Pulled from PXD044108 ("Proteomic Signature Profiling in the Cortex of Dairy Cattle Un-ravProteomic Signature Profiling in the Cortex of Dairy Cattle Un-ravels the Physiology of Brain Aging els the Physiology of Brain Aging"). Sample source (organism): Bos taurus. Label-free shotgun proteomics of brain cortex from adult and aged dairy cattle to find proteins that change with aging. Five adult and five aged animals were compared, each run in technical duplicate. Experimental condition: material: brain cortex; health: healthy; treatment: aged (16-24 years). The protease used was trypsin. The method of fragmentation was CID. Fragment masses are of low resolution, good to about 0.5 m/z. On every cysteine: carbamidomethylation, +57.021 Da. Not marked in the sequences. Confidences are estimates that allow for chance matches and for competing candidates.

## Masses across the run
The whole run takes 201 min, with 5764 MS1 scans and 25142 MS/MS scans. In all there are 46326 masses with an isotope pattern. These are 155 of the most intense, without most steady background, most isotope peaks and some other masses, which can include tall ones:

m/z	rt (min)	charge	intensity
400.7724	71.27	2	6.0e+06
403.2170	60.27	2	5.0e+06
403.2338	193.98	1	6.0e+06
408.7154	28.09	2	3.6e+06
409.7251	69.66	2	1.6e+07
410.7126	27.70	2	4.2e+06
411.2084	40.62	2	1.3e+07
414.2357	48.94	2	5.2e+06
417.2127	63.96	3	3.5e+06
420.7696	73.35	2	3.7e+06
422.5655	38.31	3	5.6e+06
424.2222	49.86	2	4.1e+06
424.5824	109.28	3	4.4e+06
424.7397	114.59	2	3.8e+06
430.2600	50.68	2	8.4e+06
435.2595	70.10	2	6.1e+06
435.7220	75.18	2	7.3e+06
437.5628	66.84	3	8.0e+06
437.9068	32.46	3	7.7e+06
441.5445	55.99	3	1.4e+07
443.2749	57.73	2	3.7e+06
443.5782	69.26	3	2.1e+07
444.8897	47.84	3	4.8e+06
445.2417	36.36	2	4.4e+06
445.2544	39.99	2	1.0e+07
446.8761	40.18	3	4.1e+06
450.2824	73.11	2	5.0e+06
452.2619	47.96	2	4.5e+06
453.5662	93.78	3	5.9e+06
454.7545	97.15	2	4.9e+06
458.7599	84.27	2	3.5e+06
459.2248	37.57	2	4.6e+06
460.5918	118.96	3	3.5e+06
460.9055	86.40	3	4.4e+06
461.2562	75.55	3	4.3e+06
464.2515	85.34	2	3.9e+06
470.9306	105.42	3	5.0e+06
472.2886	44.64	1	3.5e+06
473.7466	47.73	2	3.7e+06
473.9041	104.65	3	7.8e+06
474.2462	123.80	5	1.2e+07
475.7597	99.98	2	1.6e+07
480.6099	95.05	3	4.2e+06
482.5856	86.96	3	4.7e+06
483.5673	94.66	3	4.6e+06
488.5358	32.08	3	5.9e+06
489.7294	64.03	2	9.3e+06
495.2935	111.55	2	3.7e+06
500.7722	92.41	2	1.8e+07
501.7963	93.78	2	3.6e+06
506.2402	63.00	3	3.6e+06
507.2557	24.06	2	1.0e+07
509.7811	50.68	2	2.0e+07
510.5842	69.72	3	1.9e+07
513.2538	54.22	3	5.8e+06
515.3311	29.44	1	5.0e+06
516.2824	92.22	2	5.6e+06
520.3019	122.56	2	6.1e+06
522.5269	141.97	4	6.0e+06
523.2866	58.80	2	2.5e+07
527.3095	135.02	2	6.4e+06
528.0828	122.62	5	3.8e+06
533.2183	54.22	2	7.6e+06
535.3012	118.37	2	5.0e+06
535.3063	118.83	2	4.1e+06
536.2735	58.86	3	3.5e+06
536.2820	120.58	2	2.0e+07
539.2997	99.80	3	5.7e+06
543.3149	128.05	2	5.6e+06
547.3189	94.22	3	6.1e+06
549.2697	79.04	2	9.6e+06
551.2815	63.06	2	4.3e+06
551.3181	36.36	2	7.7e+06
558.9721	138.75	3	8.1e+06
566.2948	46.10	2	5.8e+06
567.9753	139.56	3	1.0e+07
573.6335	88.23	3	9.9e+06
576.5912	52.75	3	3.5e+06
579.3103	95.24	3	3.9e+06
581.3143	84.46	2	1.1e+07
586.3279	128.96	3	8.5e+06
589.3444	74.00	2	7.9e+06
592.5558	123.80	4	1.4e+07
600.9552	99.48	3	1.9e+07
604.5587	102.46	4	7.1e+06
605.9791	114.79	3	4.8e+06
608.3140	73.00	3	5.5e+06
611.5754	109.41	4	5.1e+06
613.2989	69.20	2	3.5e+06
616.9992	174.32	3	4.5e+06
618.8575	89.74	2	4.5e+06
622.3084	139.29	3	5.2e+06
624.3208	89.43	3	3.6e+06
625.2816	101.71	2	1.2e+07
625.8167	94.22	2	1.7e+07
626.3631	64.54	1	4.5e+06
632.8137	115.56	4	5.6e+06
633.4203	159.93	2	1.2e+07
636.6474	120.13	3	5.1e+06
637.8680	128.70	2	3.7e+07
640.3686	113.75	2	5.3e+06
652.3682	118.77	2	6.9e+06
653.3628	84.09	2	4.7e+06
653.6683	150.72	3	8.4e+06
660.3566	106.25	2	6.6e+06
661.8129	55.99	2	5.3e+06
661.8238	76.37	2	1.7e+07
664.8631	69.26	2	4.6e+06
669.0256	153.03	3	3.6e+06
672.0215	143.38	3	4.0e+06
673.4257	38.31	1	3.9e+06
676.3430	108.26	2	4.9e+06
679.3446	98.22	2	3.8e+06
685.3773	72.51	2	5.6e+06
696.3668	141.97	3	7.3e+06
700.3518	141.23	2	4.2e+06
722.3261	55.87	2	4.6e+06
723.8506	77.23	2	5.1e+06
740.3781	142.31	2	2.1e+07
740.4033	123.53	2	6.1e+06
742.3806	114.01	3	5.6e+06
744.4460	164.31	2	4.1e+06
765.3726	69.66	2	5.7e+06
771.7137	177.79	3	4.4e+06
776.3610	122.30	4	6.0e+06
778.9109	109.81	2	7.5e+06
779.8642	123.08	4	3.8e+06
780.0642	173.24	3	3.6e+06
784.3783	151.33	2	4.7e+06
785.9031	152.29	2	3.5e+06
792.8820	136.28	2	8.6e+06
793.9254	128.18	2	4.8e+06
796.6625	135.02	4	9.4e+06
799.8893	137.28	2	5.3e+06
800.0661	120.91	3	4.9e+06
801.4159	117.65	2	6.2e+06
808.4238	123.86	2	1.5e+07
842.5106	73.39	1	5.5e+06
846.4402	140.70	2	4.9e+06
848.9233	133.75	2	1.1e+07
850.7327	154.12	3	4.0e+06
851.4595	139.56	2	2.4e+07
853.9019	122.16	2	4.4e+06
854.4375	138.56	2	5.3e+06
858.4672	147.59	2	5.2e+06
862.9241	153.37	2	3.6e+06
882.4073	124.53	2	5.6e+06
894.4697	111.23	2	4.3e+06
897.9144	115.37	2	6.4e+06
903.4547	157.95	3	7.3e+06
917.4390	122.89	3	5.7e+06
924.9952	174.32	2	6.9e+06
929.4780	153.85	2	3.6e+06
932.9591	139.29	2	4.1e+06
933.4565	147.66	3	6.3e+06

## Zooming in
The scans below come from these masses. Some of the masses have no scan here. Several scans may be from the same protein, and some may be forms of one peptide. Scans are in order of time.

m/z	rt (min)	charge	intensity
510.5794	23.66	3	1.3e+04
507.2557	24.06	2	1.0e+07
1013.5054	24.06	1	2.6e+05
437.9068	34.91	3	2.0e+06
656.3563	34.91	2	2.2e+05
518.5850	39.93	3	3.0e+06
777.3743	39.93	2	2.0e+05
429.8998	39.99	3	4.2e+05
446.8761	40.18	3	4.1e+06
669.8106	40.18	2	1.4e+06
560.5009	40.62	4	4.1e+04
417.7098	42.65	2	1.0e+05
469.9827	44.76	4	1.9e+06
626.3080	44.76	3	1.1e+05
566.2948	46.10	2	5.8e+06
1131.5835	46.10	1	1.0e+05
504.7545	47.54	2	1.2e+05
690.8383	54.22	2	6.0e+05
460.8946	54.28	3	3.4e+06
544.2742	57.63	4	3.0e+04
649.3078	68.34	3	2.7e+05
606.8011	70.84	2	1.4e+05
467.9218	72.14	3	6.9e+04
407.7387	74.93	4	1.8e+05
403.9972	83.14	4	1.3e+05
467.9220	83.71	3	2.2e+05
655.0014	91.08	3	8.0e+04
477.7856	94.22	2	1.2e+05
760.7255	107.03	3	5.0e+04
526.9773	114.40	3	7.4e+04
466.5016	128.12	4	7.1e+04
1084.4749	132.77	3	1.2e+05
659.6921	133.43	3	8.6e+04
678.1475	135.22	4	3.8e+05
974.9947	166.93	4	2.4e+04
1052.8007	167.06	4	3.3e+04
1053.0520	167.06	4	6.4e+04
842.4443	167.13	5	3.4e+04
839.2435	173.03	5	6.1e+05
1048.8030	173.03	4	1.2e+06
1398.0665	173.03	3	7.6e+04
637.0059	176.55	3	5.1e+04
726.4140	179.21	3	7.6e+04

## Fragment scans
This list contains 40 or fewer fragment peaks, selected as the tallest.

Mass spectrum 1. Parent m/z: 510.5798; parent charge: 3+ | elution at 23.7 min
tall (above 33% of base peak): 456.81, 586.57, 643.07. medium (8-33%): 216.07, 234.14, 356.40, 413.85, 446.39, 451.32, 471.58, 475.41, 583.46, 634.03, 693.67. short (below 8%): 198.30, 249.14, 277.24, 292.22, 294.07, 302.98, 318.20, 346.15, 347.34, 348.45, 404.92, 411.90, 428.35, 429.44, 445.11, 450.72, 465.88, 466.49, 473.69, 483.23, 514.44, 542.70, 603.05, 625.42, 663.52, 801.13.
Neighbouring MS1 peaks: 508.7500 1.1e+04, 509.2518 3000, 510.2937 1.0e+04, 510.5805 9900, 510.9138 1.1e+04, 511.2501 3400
Marked peaks: 446.39 y4, 583.46 y5, 292.22 y5^2, 413.85 y7^2, 471.58 y8^2, 586.57 y10^2, 643.07 y11^2, 693.67 y12^2, 542.70 b10^2, 634.03 y11-H2O^2, 456.81 y12-H2O^3, 356.40 y6^2 or b10-H2O^3
Candidates, best first:
- SGTLTEDDKHNNAK: confident, 99%
Protein: Plastin-3 (PLS3, A7E3Q8)

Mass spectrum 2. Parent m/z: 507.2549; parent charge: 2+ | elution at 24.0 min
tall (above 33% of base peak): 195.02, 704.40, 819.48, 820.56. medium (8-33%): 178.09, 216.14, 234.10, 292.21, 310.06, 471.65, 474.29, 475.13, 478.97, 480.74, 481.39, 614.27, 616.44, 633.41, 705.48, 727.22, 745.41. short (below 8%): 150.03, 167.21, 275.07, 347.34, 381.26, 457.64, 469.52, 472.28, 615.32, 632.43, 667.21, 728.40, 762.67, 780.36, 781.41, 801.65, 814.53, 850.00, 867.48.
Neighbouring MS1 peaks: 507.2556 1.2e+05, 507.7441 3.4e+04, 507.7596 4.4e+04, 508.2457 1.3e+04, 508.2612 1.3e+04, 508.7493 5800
Marked peaks: 234.10 y2, 347.34 y3, 633.41 y6, 704.40 y7, 819.48 y8, 478.97 y9^2, 195.02 b2, 310.06 b3, 381.26 b4, 667.21 b7, 780.36 b8, 867.48 b9, 216.14 y2-H2O, 616.44 y6-NH3, 292.21 b3-H2O, 167.21 a2, 705.48 y7 M+1, 781.41 b8 M+1, 820.56 y8 M+1
Candidates, best first:
- GHDAQGTLSK: confident, 99%
Protein: Myelin basic protein (MBP, P02687)

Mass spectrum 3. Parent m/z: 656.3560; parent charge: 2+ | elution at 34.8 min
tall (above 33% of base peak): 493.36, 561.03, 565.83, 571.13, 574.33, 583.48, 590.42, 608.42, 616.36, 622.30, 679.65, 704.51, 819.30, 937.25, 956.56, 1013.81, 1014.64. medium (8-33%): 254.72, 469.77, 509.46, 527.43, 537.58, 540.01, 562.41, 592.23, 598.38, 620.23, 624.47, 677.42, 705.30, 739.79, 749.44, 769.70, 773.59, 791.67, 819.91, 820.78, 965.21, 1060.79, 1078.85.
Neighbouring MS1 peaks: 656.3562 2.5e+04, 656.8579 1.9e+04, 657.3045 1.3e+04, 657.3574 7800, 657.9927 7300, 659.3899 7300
Against scan 2, the neutral mass is about 298.20 Da heavier. Recurring here: scan 2's y7 and y8. Shifted by that mass: that scan's b2 to 493.36 (b5 here), b3 to 608.42 (b6 here), b8 to 1078.85 (b11 here).
Marked peaks: 704.51 y7, 819.30 y8, 956.56 y9, 1013.81 y10, 493.36 b5, 608.42 b6, 1078.85 b11, 540.01 b11^2, 583.48 b12^2, 562.41 y11-H2O^2, 590.42 b6-H2O, 1060.79 b11-H2O, 1014.64 y10 M+1
Candidates, best first:
- GLKGHDAQGTLSK: confident, 99%
Protein: Myelin basic protein (MBP, P02687)

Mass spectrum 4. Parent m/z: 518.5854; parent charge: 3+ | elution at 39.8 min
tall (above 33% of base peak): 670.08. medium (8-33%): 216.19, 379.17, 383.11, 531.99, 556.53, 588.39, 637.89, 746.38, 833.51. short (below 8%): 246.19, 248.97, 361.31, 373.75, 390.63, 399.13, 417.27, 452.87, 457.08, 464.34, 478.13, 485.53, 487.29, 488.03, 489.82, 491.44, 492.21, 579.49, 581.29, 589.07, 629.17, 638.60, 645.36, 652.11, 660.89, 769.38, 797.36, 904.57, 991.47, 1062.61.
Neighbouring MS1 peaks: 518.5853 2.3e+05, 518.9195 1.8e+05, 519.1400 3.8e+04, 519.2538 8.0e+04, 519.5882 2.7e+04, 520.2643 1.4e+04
Marked peaks: 246.19 y2, 383.11 y3, 645.36 y5, 746.38 y6, 373.75 y6^2, 833.51 y7, 417.27 y7^2, 904.57 y8, 452.87 y8^2, 991.47 y9, 1062.61 y10, 531.99 y10^2, 588.39 y11^2, 670.08 y12^2, 216.19 b2, 379.17 b3, 464.34 a4
Candidates, best first:
- SKYLASASTM(ox)DHAR: confident, 99%
Protein: Myelin basic protein (MBP, P02687)

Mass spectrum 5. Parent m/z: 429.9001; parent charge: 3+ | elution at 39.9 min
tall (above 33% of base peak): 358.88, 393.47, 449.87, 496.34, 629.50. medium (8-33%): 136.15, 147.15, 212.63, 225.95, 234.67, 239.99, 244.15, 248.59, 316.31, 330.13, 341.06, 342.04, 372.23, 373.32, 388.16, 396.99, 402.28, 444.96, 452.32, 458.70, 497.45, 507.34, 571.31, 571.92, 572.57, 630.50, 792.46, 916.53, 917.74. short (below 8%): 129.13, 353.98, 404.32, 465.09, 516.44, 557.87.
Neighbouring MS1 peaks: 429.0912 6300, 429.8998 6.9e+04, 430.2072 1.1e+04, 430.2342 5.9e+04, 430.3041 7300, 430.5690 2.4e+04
Marked peaks: 147.15 y1, 372.23 y3, 629.50 y6, 792.46 y7, 396.99 y7^2, 465.09 y8^2, 496.34 b4, 248.59 b4^2, 330.13 b5^2, 358.88 b6^2, 402.28 b7^2, 916.53 b8, 458.70 b8^2, 571.31 b10^2, 393.47 b7-H2O^2, 449.87 b8-H2O^2, 136.15 imm(Y), 497.45 b4 M+1, 630.50 y6 M+1
Candidates, best first:
- RTTHYGSLPQK: confident, 99%
Protein: Myelin basic protein (MBP, P02687)

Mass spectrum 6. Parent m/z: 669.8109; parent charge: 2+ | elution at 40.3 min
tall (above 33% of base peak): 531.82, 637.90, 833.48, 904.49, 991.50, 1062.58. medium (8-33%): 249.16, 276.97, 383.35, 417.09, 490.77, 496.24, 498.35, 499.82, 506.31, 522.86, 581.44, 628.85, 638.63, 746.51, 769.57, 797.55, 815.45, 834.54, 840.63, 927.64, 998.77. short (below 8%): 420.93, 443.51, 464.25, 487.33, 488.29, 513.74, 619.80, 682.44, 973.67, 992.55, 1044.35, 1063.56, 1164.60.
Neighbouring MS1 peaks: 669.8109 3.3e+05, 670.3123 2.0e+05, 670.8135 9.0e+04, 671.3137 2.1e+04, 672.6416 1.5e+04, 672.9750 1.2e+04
Relative to scan 4, the neutral mass is about 215.13 Da lighter. The peaks in common include that scan's y3, y6, y7, y8, y9, y10 and y10^2.
Marked peaks: 383.35 y3, 498.35 y4, 746.51 y6, 833.48 y7, 904.49 y8, 991.50 y9, 496.24 y9^2, 1062.58 y10, 531.82 y10^2, 506.31 b5, 1164.60 b11, 815.45 y7-H2O, 487.33 y9-H2O^2, 522.86 y10-H2O^2, 249.16 a2, 834.54 y7 M+1, 992.55 y9 M+1, 1063.56 y10 M+1
Candidates, best first:
- YLASASTM(ox)DHAR: confident, 99%
Protein: Myelin basic protein (MBP, P02687)

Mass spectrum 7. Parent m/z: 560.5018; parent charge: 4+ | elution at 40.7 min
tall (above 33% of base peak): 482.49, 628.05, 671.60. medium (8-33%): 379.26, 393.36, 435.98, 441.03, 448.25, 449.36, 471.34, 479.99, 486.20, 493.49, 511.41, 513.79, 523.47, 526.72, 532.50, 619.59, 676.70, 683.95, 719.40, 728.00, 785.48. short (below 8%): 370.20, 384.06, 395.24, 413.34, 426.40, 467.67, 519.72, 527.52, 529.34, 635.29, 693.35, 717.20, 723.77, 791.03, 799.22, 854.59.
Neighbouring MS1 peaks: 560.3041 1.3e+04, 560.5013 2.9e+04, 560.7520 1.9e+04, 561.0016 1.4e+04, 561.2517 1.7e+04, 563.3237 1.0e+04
Marked peaks: 854.59 y7, 471.34 y8^2, 628.05 y11^2, 671.60 y12^2, 728.00 y13^2, 511.41 b6, 785.48 b9, 393.36 b9^2, 493.49 b11^2, 693.35 b15^2
Candidates, best first:
- ATGHSGGGCISQGQSYDTDKGR: probable, 90%
Protein: protein-ribulosamine 3-kinase (FN3KRP, Q0P592)

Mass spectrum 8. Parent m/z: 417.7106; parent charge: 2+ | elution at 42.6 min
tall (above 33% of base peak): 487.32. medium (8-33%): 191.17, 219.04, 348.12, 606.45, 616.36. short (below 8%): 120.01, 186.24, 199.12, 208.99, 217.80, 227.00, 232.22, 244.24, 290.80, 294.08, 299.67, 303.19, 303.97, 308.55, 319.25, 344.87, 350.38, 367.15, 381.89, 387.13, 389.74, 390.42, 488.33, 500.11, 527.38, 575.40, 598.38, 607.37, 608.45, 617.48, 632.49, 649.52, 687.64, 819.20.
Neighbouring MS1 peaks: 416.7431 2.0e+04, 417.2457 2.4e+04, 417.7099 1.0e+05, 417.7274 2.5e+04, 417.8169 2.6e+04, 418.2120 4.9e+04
Marked peaks: 232.22 y2, 319.25 y3, 487.32 y5, 244.24 y5^2, 616.36 y6, 219.04 b2, 348.12 b3, 598.38 y6-H2O, 299.67 y6-H2O^2, 191.17 a2, 575.40 a6, 120.01 imm(F), 617.48 y6 M+1
Candidates, best first:
- AFEPASGR: confident, 99%
Protein: 4-trimethylaminobutyraldehyde dehydrogenase (ALDH9A1, Q2KJH9)

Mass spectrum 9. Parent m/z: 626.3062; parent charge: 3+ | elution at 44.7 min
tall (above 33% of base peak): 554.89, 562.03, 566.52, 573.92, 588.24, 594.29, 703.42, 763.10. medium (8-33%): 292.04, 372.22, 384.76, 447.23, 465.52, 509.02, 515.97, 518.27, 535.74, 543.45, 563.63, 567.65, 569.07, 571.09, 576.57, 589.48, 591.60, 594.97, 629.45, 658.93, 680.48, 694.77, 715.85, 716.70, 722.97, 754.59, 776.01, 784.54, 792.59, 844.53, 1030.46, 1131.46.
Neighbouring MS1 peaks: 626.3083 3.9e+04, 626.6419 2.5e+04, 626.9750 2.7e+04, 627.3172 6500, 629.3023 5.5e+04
Relative to scan 5, the neutral mass is about 589.22 Da heavier. The peaks in common include scan 5's y3, y6, y7 and y8^2. Shifted by that mass, divided by the ion's charge: that scan's b4^2 to 543.45 (b10^2 here).
Marked peaks: 372.22 y3, 629.45 y6, 792.59 y7, 465.52 y8^2, 1030.46 y9, 515.97 y9^2, 1131.46 y10, 566.52 y10^2, 680.48 y12^2, 715.85 y13^2, 784.54 y14^2, 569.07 y15^3, 588.24 y16^3, 447.23 b4, 518.27 b5, 543.45 b10^2, 292.04 b3-H2O
Candidates, best first:
- DGHHAAR(cit)TTHYGSLPQK: probable, 90%
Protein: Myelin basic protein (MBP, P02687)

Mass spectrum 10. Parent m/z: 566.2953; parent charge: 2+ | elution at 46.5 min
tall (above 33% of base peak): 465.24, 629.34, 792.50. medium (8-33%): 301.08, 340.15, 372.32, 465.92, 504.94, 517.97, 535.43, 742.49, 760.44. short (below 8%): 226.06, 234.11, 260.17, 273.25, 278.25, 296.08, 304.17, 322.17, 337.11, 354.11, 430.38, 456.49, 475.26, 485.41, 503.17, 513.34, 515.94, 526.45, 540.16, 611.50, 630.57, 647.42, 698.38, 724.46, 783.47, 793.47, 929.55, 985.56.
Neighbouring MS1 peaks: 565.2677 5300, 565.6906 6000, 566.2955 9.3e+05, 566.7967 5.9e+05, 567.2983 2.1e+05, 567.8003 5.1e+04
Against scan 5, this peptide measures about 156.10 Da lighter. Recurring here: scan 5's y3, y6, y7 and y8^2. Moved by the same mass: that scan's b4 to 340.15 (b3 here), b8 to 760.44 (b7 here).
Marked peaks: 372.32 y3, 485.41 y4, 629.34 y6, 792.50 y7, 929.55 y8, 465.24 y8^2, 515.94 y9^2, 340.15 b3, 503.17 b4, 647.42 b6, 760.44 b7, 985.56 b9, 611.50 y6-H2O, 322.17 b3-H2O, 742.49 b7-H2O, 475.26 a4, 793.47 y7 M+1
Candidates, best first:
- TTHYGSLPQK: confident, 99%
Protein: Myelin basic protein (MBP, P02687)

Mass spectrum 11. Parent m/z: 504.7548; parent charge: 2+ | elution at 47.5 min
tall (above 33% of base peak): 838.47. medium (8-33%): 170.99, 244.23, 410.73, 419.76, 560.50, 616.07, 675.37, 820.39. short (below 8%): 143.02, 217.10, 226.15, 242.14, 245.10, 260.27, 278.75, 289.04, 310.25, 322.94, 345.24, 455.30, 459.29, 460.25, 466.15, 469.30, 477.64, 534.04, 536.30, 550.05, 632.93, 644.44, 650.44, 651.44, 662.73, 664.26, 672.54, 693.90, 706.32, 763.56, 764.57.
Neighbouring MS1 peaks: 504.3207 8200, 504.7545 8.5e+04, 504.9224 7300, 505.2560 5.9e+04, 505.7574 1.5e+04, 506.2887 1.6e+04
Marked peaks: 345.24 y3, 459.29 y4, 560.50 y5, 675.37 y6, 838.47 y7, 419.76 y7^2, 469.30 y8^2, 170.99 b2, 664.26 b6, 820.39 y7-H2O, 410.73 y7-H2O^2, 143.02 a2
Candidates, best first:
- AVYDTNPTK: confident, 99%
Protein: Glycolipid transfer protein (GLTP, P68265)

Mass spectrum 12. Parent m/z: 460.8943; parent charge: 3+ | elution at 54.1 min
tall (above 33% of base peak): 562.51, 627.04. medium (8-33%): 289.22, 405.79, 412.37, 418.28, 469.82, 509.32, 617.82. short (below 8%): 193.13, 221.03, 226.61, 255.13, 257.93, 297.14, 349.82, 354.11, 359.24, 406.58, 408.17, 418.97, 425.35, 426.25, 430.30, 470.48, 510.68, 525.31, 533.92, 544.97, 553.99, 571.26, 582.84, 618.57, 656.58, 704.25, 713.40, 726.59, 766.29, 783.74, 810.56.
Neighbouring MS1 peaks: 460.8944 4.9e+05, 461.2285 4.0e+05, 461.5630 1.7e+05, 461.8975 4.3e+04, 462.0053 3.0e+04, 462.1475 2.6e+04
Marked peaks: 289.22 y3, 509.32 y5, 255.13 y5^2, 810.56 y8, 405.79 y8^2, 469.82 y9^2, 533.92 y10^2, 562.51 y11^2, 627.04 y12^2, 418.28 y12^3, 617.82 y12-H2O^2, 412.37 y12-H2O^3, 297.14 b4-H2O, 425.35 b5-H2O, 426.25 b5-H2O M+1
Candidates, best first:
- GAEGQKPGFGYGGR: confident, 99%
Protein: Myelin basic protein (MBP, P02687)

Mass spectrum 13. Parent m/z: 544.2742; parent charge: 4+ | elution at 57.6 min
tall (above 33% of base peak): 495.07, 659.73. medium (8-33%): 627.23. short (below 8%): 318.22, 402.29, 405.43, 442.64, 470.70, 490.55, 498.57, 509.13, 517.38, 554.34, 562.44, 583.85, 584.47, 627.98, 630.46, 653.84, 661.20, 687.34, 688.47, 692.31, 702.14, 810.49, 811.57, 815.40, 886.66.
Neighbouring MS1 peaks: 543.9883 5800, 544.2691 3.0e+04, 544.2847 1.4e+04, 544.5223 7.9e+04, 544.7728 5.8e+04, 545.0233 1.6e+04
Marked peaks: 810.49 y8, 627.23 y12^2, 811.57 y8 M+1
Candidates, best first:
- TPPPSQGKGAEGQKPGFGYGGR with an M+1 precursor: unlikely, 30%
- TPPPSQGKGAEGQ(deam)KPGFGYGGR: unlikely, 20%
- TPPPSQ(deam)GKGAEGQKPGFGYGGR: unlikely, 5%
Protein: a variant or close relative of Myelin basic protein (MBP, P02687), if the peptide is right

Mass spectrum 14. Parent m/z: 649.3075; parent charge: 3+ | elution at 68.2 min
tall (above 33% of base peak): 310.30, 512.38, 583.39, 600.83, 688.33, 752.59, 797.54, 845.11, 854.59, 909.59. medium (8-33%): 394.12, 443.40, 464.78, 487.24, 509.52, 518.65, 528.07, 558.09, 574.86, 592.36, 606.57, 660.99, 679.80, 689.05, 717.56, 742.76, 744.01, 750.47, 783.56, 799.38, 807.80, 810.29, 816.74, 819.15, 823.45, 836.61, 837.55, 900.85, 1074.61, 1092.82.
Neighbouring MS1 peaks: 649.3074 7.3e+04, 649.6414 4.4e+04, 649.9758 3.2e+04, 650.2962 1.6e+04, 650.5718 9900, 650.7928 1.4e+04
Compared with scan 12, this peptide measures about 565.24 Da heavier. Shifted by that mass, divided by the ion's charge: that scan's y3 to 854.59 (y8 here), y5 to 1074.61 (y10 here), y8^2 to 688.33 (y13^2 here), y9^2 to 752.59 (y14^2 here), y10^2 to 816.74 (y15^2 here).
Marked peaks: 310.30 y2, 512.38 y4, 583.39 y5, 797.54 y7, 854.59 y8, 509.52 y9^2, 1074.61 y10, 688.33 y13^2, 752.59 y14^2, 816.74 y15^2, 845.11 y16^2, 909.59 y17^2, 443.40 b5, 819.15 b17^2, 900.85 b18^2, 837.55 y8-NH3
Candidates, best first:
- GAEGQKPGFGYGGR(cit)ASDYK: probable, 90%
Protein: Myelin basic protein (MBP, P02687)

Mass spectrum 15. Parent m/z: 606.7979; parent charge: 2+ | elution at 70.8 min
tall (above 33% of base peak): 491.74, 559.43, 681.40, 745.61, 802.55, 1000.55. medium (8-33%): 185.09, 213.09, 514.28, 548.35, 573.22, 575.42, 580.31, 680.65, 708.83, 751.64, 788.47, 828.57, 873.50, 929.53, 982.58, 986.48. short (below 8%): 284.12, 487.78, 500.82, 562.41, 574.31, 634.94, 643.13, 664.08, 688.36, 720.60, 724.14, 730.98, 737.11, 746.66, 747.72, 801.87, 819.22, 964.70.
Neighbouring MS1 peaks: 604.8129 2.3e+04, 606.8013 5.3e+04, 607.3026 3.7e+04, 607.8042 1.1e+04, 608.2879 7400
Marked peaks: 580.31 y5, 681.40 y6, 828.57 y7, 929.53 y8, 1000.55 y9, 500.82 y9^2, 213.09 b2, 562.41 y5-H2O, 982.58 y9-H2O, 548.35 y10-H2O^2
Candidates, best first:
- VIATFTCSGEK: probable, 90%
Protein: 4-trimethylaminobutyraldehyde dehydrogenase (ALDH9A1, Q2KJH9)

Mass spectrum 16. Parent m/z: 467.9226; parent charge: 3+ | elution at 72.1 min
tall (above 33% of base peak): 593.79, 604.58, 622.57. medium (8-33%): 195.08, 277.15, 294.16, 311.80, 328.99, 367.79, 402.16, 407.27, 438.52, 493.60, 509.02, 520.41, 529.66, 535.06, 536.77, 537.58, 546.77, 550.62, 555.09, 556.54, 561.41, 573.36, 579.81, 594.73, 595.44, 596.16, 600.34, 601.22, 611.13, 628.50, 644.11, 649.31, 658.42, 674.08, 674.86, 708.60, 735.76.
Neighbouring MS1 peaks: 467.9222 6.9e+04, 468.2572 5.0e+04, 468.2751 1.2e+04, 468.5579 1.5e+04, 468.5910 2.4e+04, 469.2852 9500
Marked peaks: 294.16 y2, 407.27 y3, 622.57 y5, 604.58 y11^2, 195.08 b2, 555.09 b11^2, 628.50 b12^2, 277.15 y2-NH3
Candidates, best first:
- GHDAQGTLSKIFK: confident, 99%
Protein: Myelin basic protein (MBP, P02687)

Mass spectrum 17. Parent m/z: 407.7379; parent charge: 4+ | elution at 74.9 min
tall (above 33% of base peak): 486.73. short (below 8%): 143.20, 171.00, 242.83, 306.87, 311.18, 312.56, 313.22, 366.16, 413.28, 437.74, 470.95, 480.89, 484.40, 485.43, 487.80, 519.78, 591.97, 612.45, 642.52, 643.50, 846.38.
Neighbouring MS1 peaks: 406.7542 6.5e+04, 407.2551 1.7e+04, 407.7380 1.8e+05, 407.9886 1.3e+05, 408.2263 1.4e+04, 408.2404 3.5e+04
Marked peaks: no assignments
Candidates, best first: none found

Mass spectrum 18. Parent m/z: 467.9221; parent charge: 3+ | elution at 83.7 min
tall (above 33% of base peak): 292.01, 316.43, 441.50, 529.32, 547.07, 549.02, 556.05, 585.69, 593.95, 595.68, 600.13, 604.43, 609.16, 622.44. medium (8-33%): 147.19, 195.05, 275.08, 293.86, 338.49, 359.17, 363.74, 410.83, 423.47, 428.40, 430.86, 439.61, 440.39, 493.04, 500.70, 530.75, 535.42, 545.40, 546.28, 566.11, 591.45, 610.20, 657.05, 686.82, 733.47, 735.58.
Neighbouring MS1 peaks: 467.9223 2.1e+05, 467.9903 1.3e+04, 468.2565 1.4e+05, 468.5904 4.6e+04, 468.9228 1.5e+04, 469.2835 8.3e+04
Same precursor as scan 16, but 12 min later. Recurring here: that scan's b2, y5 and y11^2.
Marked peaks: 147.19 y1, 535.42 y4, 622.44 y5, 735.58 y6, 547.07 y10^2, 604.43 y11^2, 195.05 b2, 566.11 b6
Candidates, best first:
- GHDAQGTLSKIFK: confident, 99%
Protein: Myelin basic protein (MBP, P02687)

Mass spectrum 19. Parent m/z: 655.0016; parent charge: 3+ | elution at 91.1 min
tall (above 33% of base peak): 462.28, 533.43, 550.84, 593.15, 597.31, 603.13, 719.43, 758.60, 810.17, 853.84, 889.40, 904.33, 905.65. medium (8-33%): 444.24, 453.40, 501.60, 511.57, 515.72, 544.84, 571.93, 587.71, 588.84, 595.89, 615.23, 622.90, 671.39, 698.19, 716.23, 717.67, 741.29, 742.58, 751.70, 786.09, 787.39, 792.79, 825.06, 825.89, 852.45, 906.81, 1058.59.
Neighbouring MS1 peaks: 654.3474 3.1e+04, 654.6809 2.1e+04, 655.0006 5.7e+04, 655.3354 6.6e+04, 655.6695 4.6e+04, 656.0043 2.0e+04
Marked peaks: 462.28 y4, 533.43 y5, 719.43 y7, 905.65 y8, 453.40 y8^2, 717.67 y13^2, 810.17 y15^2, 853.84 y16^2, 904.33 y17^2, 603.13 y17^3, 1058.59 b11, 622.90 b12^2, 716.23 b14^2, 751.70 b15^2, 742.58 b15-H2O^2, 786.09 b16-H2O^2, 906.81 y8 M+1
Candidates, best first:
- GVTSGQEN(deam)GKVWSVASTVR: possible, 60%
Protein: Cell adhesion molecule 4 (CADM4, F1N646), if the peptide is right

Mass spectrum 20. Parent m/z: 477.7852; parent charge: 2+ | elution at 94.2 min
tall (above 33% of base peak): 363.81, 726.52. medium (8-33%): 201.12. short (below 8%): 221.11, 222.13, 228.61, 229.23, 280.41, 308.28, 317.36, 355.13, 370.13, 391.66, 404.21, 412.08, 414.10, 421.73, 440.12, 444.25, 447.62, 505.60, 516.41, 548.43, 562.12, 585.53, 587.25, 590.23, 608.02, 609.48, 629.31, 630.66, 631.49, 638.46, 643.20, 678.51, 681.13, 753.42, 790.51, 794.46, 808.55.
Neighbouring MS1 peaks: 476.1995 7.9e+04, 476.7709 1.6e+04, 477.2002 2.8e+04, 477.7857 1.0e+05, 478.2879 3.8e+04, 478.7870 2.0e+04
Marked peaks: 317.36 y3, 516.41 y5, 726.52 y7, 363.81 y7^2, 229.23 b2, 638.46 b6, 808.55 b8, 308.28 b3-H2O, 678.51 b7-NH3, 201.12 a2
Candidates, best first:
- DLPLAQGIK: probable, 85%
Protein: Alpha-aminoadipic semialdehyde dehydrogenase (ALDH7A1, Q2KJC9)

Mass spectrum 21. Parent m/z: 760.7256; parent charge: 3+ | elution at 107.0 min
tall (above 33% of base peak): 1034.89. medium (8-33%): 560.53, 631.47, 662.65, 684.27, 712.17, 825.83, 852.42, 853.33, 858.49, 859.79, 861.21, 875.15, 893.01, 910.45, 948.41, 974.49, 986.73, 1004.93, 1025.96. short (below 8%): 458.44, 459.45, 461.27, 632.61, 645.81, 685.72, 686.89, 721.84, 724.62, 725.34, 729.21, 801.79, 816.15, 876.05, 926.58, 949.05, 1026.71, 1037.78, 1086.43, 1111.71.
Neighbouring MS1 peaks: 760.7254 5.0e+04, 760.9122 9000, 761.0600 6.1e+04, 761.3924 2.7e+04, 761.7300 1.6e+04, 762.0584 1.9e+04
Marked peaks: 461.27 y4, 560.53 y5, 631.47 y6, 858.49 y8, 875.15 y16^2, 948.41 y17^2, 1034.89 y19^2, 662.65 b12^2, 712.17 b13^2, 825.83 b15^2, 861.21 b16^2, 910.45 b17^2, 974.49 b18^2, 632.61 y6 M+1
Candidates, best first:
- VIATFTCSGEKEVNLAVQDAK: confident, 99%
Protein: 4-trimethylaminobutyraldehyde dehydrogenase (ALDH9A1, Q2KJH9)

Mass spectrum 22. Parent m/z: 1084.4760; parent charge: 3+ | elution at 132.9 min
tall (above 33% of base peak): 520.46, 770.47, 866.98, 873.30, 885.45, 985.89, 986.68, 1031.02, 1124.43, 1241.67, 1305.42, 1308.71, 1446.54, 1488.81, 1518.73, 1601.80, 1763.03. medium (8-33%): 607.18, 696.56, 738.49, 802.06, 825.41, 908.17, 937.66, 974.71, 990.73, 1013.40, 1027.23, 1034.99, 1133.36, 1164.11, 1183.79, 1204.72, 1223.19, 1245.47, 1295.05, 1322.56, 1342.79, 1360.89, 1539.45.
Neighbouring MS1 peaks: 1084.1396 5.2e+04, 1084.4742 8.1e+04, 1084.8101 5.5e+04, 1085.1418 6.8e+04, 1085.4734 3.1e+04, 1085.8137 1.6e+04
Marked peaks: 520.46 y4, 607.18 y5, 770.47 y6, 885.45 y7, 986.68 y8, 1245.47 y10, 1360.89 y11, 1488.81 y12, 1601.80 y13, 866.98 y14^2, 1518.73 b14, 825.41 b15^2, 1763.03 b16, 1133.36 b20^2, 1183.79 b21^2, 1322.56 b23^2, 1446.54 b25^2, 1342.79 y11-H2O
Candidates, best first:
- VSQGHNGDLYFSNVMLQDMQTDYSCNAR with an M+1 precursor: probable, 85%
Protein: Neurofascin (NFASC, A0A3Q1MFX0)

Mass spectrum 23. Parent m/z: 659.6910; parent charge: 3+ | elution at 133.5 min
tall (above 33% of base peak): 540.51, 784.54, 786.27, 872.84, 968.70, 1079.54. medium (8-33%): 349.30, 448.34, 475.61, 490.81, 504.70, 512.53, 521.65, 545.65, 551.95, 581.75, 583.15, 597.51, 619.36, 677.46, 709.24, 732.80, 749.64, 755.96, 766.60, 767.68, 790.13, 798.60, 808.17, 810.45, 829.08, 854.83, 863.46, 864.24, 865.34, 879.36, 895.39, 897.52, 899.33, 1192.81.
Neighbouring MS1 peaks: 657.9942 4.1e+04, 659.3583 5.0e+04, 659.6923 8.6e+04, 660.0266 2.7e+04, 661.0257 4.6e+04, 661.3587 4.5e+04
Marked peaks: 349.30 y3, 512.53 y4, 583.15 y5, 784.54 y7, 897.52 y8, 968.70 y9, 808.17 y15^2, 872.84 y16^2, 895.39 b8, 448.34 b8^2, 504.70 b9^2, 1079.54 b10, 540.51 b10^2, 1192.81 b11, 865.34 b16^2
Candidates, best first:
- TMELLVHAIAINSAYTTK with an M+1 precursor: confident, 99%
Protein: Calcium-transporting ATPase (ATP2B2, A0AAA9TEJ1)

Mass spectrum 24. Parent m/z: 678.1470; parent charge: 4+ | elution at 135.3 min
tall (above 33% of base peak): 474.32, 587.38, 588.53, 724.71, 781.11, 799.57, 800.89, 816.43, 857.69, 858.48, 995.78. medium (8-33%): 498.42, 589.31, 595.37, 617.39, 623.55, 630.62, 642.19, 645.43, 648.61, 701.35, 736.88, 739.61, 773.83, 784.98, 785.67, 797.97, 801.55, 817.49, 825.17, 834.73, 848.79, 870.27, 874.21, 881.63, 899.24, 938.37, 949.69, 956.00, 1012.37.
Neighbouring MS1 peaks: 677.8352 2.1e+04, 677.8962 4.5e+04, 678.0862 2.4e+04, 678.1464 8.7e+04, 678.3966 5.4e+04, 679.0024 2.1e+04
Marked peaks: 474.32 y4, 587.38 y5, 799.57 y7, 995.78 y9, 498.42 y9^2, 938.37 y17^2, 701.35 y19^3, 834.73 b7, 949.69 b8, 800.89 b14^2, 857.69 b15^2, 956.00 b17^2, 1012.37 b18^2, 881.63 y8-NH3, 848.79 b15-H2O^2, 816.43 y15^2 or b7-H2O, 588.53 y5 M+1
Candidates, best first:
- NELHNLLDKPQLQGIPVLVLGNKR with an M+1 precursor: probable, 85%
Protein: ADP-ribosylation factor-like protein 8B (ARL8B, Q2KI07)

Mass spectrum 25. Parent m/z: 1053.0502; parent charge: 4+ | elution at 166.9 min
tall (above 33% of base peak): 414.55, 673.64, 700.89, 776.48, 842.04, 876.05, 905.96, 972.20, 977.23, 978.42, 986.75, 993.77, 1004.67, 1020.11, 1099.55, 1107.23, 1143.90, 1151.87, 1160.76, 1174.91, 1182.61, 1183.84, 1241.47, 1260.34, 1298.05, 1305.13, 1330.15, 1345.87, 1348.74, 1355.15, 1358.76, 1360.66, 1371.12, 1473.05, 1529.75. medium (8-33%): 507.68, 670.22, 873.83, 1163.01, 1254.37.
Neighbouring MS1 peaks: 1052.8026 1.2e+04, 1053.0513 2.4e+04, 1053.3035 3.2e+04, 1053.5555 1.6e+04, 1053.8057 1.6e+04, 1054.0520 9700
Marked peaks: 776.48 y7, 1004.67 y9, 1260.34 y22^2, 1345.87 b13, 673.64 b13^2, 1473.05 b28^2, 1529.75 b29^2
Candidates, best first:
- AVDHINTTIAPVLISSGLSVVEQEKLDNLM(ox)LDLDGTENK with an M+1 precursor: possible, 45%
- AVDHINTTIAPVLISSGLSVVEQ(deam)EKLDNLM(ox)LDLDGTENK: unlikely, 5%
Protein: phosphopyruvate hydratase (ENO2, A6QR19), if the peptide is right

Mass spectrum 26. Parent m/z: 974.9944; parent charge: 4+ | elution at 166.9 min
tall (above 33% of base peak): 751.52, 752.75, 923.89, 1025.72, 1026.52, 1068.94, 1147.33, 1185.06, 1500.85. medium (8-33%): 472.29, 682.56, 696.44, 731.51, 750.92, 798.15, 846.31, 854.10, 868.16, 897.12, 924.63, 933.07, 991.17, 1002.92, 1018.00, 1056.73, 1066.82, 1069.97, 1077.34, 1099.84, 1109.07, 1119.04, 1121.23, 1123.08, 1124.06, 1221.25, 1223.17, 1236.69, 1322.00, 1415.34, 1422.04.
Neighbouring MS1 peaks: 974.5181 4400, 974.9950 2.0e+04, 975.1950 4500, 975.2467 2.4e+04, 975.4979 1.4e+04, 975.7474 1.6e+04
Marked peaks: 731.51 y6, 846.31 y7, 1025.72 y19^2, 1068.94 y20^2, 1119.04 y21^2, 1147.33 y22^2, 696.44 b14^2, 923.89 b19^2, 1221.25 b25-H2O^2
Candidates, best first:
- ALCGLTEAAAQAAYLVGVSDPNSQAGHQGLVDPIQFAR with an M+1 precursor: possible, 55%
Protein: Talin 2 (TLN2, F1MQI1), if the peptide is right

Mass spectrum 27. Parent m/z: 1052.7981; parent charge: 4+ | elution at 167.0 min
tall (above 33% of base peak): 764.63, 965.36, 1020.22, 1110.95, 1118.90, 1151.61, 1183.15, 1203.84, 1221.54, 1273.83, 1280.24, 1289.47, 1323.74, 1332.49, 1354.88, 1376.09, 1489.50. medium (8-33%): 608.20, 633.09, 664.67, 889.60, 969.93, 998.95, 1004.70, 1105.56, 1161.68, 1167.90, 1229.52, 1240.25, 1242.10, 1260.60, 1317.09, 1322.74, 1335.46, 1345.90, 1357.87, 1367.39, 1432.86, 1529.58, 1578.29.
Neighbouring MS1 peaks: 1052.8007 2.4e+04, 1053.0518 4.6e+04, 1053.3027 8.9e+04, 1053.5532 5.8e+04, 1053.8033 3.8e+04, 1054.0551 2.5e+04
Marked peaks: 1004.70 y9, 1151.61 y10, 633.09 y11^2, 1110.95 y19^2, 1203.84 y21^2, 1260.60 y22^2, 1332.49 y24^2, 1376.09 y25^2, 965.36 b9, 1345.90 b13, 1240.25 b35^3, 1273.83 b36^3, 1317.09 b37^3, 1354.88 b38^3, 1529.58 b29^2 or y28-H2O^2, 1578.29 y29-H2O^2 or y29-NH3^2
Candidates, best first:
- AVDHINTTIAPVLISSGLSVVEQEKLDNLM(ox)LDLDGTENK: probable, 90%
Protein: phosphopyruvate hydratase (ENO2, A6QR19)

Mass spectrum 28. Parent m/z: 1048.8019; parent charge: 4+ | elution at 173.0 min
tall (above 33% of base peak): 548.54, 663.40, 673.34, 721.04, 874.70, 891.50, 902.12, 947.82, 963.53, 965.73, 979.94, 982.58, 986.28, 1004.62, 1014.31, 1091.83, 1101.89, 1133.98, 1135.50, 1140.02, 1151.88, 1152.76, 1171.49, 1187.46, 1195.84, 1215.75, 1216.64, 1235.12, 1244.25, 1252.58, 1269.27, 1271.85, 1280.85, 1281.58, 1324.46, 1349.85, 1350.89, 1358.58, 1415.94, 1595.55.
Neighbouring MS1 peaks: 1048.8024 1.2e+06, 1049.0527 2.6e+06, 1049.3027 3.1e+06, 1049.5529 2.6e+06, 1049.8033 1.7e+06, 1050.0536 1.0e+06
Relative to scan 27, this peptide measures about 15.98 Da lighter. Recurring here: that scan's b9 and y9. Shifted by that mass, divided by the ion's charge: scan 27's b35^3 to 1235.12, y10 to 1135.50, y21^2 to 1195.84, y22^2 to 1252.58, y24^2 to 1324.46.
Marked peaks: 548.54 y5, 663.40 y6, 891.50 y8, 1004.62 y9, 1135.50 y10, 1195.84 y21^2, 1252.58 y22^2, 1280.85 y23^2, 1324.46 y24^2, 965.73 b9, 902.12 b18^2, 1358.58 b26^2, 1415.94 b27^2, 982.58 b28^3, 1140.02 b32^3, 1235.12 b35^3
Candidates, best first:
- AVDHINTTIAPVLISSGLSVVEQEKLDNLMLDLDGTENK: confident, 99%
Protein: phosphopyruvate hydratase (ENO2, A6QR19)

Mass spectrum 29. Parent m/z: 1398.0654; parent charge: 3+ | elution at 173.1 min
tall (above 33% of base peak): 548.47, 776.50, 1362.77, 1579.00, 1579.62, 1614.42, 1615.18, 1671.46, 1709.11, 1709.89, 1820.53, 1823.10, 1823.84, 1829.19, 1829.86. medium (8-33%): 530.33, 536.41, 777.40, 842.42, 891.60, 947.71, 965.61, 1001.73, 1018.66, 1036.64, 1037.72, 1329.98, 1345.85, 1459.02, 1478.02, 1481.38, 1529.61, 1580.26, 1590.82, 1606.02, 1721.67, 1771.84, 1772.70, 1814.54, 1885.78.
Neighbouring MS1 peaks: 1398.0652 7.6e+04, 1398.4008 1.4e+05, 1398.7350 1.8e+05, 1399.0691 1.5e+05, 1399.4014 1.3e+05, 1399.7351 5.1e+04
Same neutral mass as scan 28, in a different charge state and at about the same time. Shared peaks include scan 28's b9, y5 and y8.
Marked peaks: 548.47 y5, 776.50 y7, 891.60 y8, 1362.77 y12, 1590.82 y14, 1579.00 y29^2, 1614.42 y30^2, 1721.67 y32^2, 1771.84 y33^2, 1829.19 y34^2, 1885.78 y35^2, 536.41 b5, 965.61 b9, 1036.64 b10, 1345.85 b13, 1459.02 b14, 1529.61 b29^2, 1709.11 b32^2, 1823.10 b34^2, 530.33 y5-H2O, 1018.66 b10-H2O, 777.40 y7 M+1, 1037.72 b10 M+1
Candidates, best first:
- AVDHINTTIAPVLISSGLSVVEQEKLDNLMLDLDGTENK: probable, 90%
Protein: phosphopyruvate hydratase (ENO2, A6QR19)

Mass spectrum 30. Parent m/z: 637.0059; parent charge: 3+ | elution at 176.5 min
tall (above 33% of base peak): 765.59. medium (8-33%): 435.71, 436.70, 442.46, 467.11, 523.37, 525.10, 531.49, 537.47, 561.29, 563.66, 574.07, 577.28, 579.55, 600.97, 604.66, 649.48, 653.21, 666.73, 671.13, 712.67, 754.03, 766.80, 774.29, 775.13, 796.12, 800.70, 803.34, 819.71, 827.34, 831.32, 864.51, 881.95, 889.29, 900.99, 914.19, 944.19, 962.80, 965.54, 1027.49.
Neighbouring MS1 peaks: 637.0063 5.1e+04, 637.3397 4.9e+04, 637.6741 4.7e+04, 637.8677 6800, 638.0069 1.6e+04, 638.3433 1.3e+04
Marked peaks: 537.47 y4, 666.73 y5, 765.59 y6, 864.51 y7, 965.54 y8, 774.29 b7, 831.32 b8, 523.37 b10^2, 800.70 b15^2, 881.95 b16^2
Candidates, best first:
- MTDLLAEGITVVENIYK: confident, 99%
Protein: a variant or close relative of Syntaxin-binding protein 1 (STXBP1, P61763)

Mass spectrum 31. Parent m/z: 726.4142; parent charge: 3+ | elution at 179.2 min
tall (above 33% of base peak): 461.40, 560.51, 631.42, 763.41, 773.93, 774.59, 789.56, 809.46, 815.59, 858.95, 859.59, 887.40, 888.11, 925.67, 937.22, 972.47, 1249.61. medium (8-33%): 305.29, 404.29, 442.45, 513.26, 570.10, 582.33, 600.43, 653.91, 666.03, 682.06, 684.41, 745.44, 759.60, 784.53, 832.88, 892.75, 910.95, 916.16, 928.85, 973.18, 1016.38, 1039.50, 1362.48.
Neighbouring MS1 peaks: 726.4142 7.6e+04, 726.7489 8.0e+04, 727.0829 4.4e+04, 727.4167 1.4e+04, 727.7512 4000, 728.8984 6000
Marked peaks: 305.29 y3, 404.29 y4, 461.40 y5, 560.51 y6, 631.42 y7, 815.59 y9, 570.10 y12^2, 789.56 y15^2, 832.88 y16^2, 442.45 b4, 513.26 b5, 600.43 b6, 763.41 b7, 1039.50 b9, 1249.61 b11, 682.06 b12^2, 773.93 b14^2, 809.46 b15^2, 858.95 b16^2, 887.40 b17^2, 937.22 b18^2, 972.47 b19^2, 1016.38 b20^2, 684.41 y8-H2O, 916.16 y18-H2O^2, 582.33 b6-H2O, 745.44 b7-H2O
Candidates, best first:
- VTQLASYFEPLILAAVGVASK: confident, 99%
Protein: Talin 2 (TLN2, F1MQI1)

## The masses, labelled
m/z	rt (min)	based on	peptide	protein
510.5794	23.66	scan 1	SGTLTEDDKHNNAK	PLS3
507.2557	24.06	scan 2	GHDAQGTLSK	MBP
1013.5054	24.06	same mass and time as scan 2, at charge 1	GHDAQGTLSK	MBP
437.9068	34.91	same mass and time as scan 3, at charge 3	GLKGHDAQGTLSK	MBP
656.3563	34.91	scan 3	GLKGHDAQGTLSK	MBP
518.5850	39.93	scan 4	SKYLASASTM(ox)DHAR	MBP
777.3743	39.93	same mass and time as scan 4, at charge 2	SKYLASASTM(ox)DHAR	MBP
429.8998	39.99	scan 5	RTTHYGSLPQK	MBP
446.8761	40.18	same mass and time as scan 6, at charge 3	YLASASTM(ox)DHAR	MBP
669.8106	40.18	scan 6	YLASASTM(ox)DHAR	MBP
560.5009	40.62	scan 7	ATGHSGGGCISQGQSYDTDKGR	FN3KRP
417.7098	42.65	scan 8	AFEPASGR	ALDH9A1
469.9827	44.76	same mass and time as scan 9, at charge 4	DGHHAAR(cit)TTHYGSLPQK	MBP
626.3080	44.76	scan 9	DGHHAAR(cit)TTHYGSLPQK	MBP
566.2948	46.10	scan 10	TTHYGSLPQK	MBP
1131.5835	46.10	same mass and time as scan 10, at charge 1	TTHYGSLPQK	MBP
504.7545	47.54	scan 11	AVYDTNPTK	GLTP
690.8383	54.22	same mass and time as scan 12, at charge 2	GAEGQKPGFGYGGR	MBP
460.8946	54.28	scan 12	GAEGQKPGFGYGGR	MBP
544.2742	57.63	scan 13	TPPPSQGKGAEGQKPGFGYGGR with an M+1 precursor (only a guess)	a variant or close relative of MBP, if the peptide is right
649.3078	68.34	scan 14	GAEGQKPGFGYGGR(cit)ASDYK	MBP
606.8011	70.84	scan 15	VIATFTCSGEK	ALDH9A1
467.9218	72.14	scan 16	GHDAQGTLSKIFK	MBP
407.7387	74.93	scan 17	unassigned	-
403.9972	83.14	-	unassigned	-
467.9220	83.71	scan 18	GHDAQGTLSKIFK	MBP
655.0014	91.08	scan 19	GVTSGQEN(deam)GKVWSVASTVR (uncertain)	CADM4, if the peptide is right
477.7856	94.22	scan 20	DLPLAQGIK	ALDH7A1
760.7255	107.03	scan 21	VIATFTCSGEKEVNLAVQDAK	ALDH9A1
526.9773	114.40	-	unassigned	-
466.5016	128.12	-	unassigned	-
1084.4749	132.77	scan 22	VSQGHNGDLYFSNVMLQDMQTDYSCNAR with an M+1 precursor	NFASC
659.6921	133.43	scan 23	TMELLVHAIAINSAYTTK with an M+1 precursor	ATP2B2
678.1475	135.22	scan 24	NELHNLLDKPQLQGIPVLVLGNKR with an M+1 precursor	ARL8B
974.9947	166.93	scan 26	ALCGLTEAAAQAAYLVGVSDPNSQAGHQGLVDPIQFAR with an M+1 precursor (uncertain)	TLN2, if the peptide is right
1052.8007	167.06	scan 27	AVDHINTTIAPVLISSGLSVVEQEKLDNLM(ox)LDLDGTENK	ENO2
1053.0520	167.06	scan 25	AVDHINTTIAPVLISSGLSVVEQEKLDNLM(ox)LDLDGTENK with an M+1 precursor (only a guess)	ENO2, if the peptide is right
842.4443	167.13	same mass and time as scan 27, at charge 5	AVDHINTTIAPVLISSGLSVVEQEKLDNLM(ox)LDLDGTENK	ENO2
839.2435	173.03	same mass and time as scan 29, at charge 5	AVDHINTTIAPVLISSGLSVVEQEKLDNLMLDLDGTENK	ENO2
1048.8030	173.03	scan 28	AVDHINTTIAPVLISSGLSVVEQEKLDNLMLDLDGTENK	ENO2
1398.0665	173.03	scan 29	AVDHINTTIAPVLISSGLSVVEQEKLDNLMLDLDGTENK	ENO2
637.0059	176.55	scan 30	MTDLLAEGITVVENIYK	a variant or close relative of STXBP1
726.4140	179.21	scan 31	VTQLASYFEPLILAAVGVASK	TLN2

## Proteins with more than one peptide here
- Scans 2, 3, 4, 5, 6, 9, 10, 12, 14, 16 and 18: 10 peptides of Myelin basic protein (MBP, P02687). These scans cover residues 10-23, 57-73, 116-134 and 139-154 of its 169 residues. Scan 13 may belong here too.
- Scans 8, 15 and 21: 3 peptides of 4-trimethylaminobutyraldehyde dehydrogenase (ALDH9A1, Q2KJH9). These scans cover residues 31-59 of its 494 residues.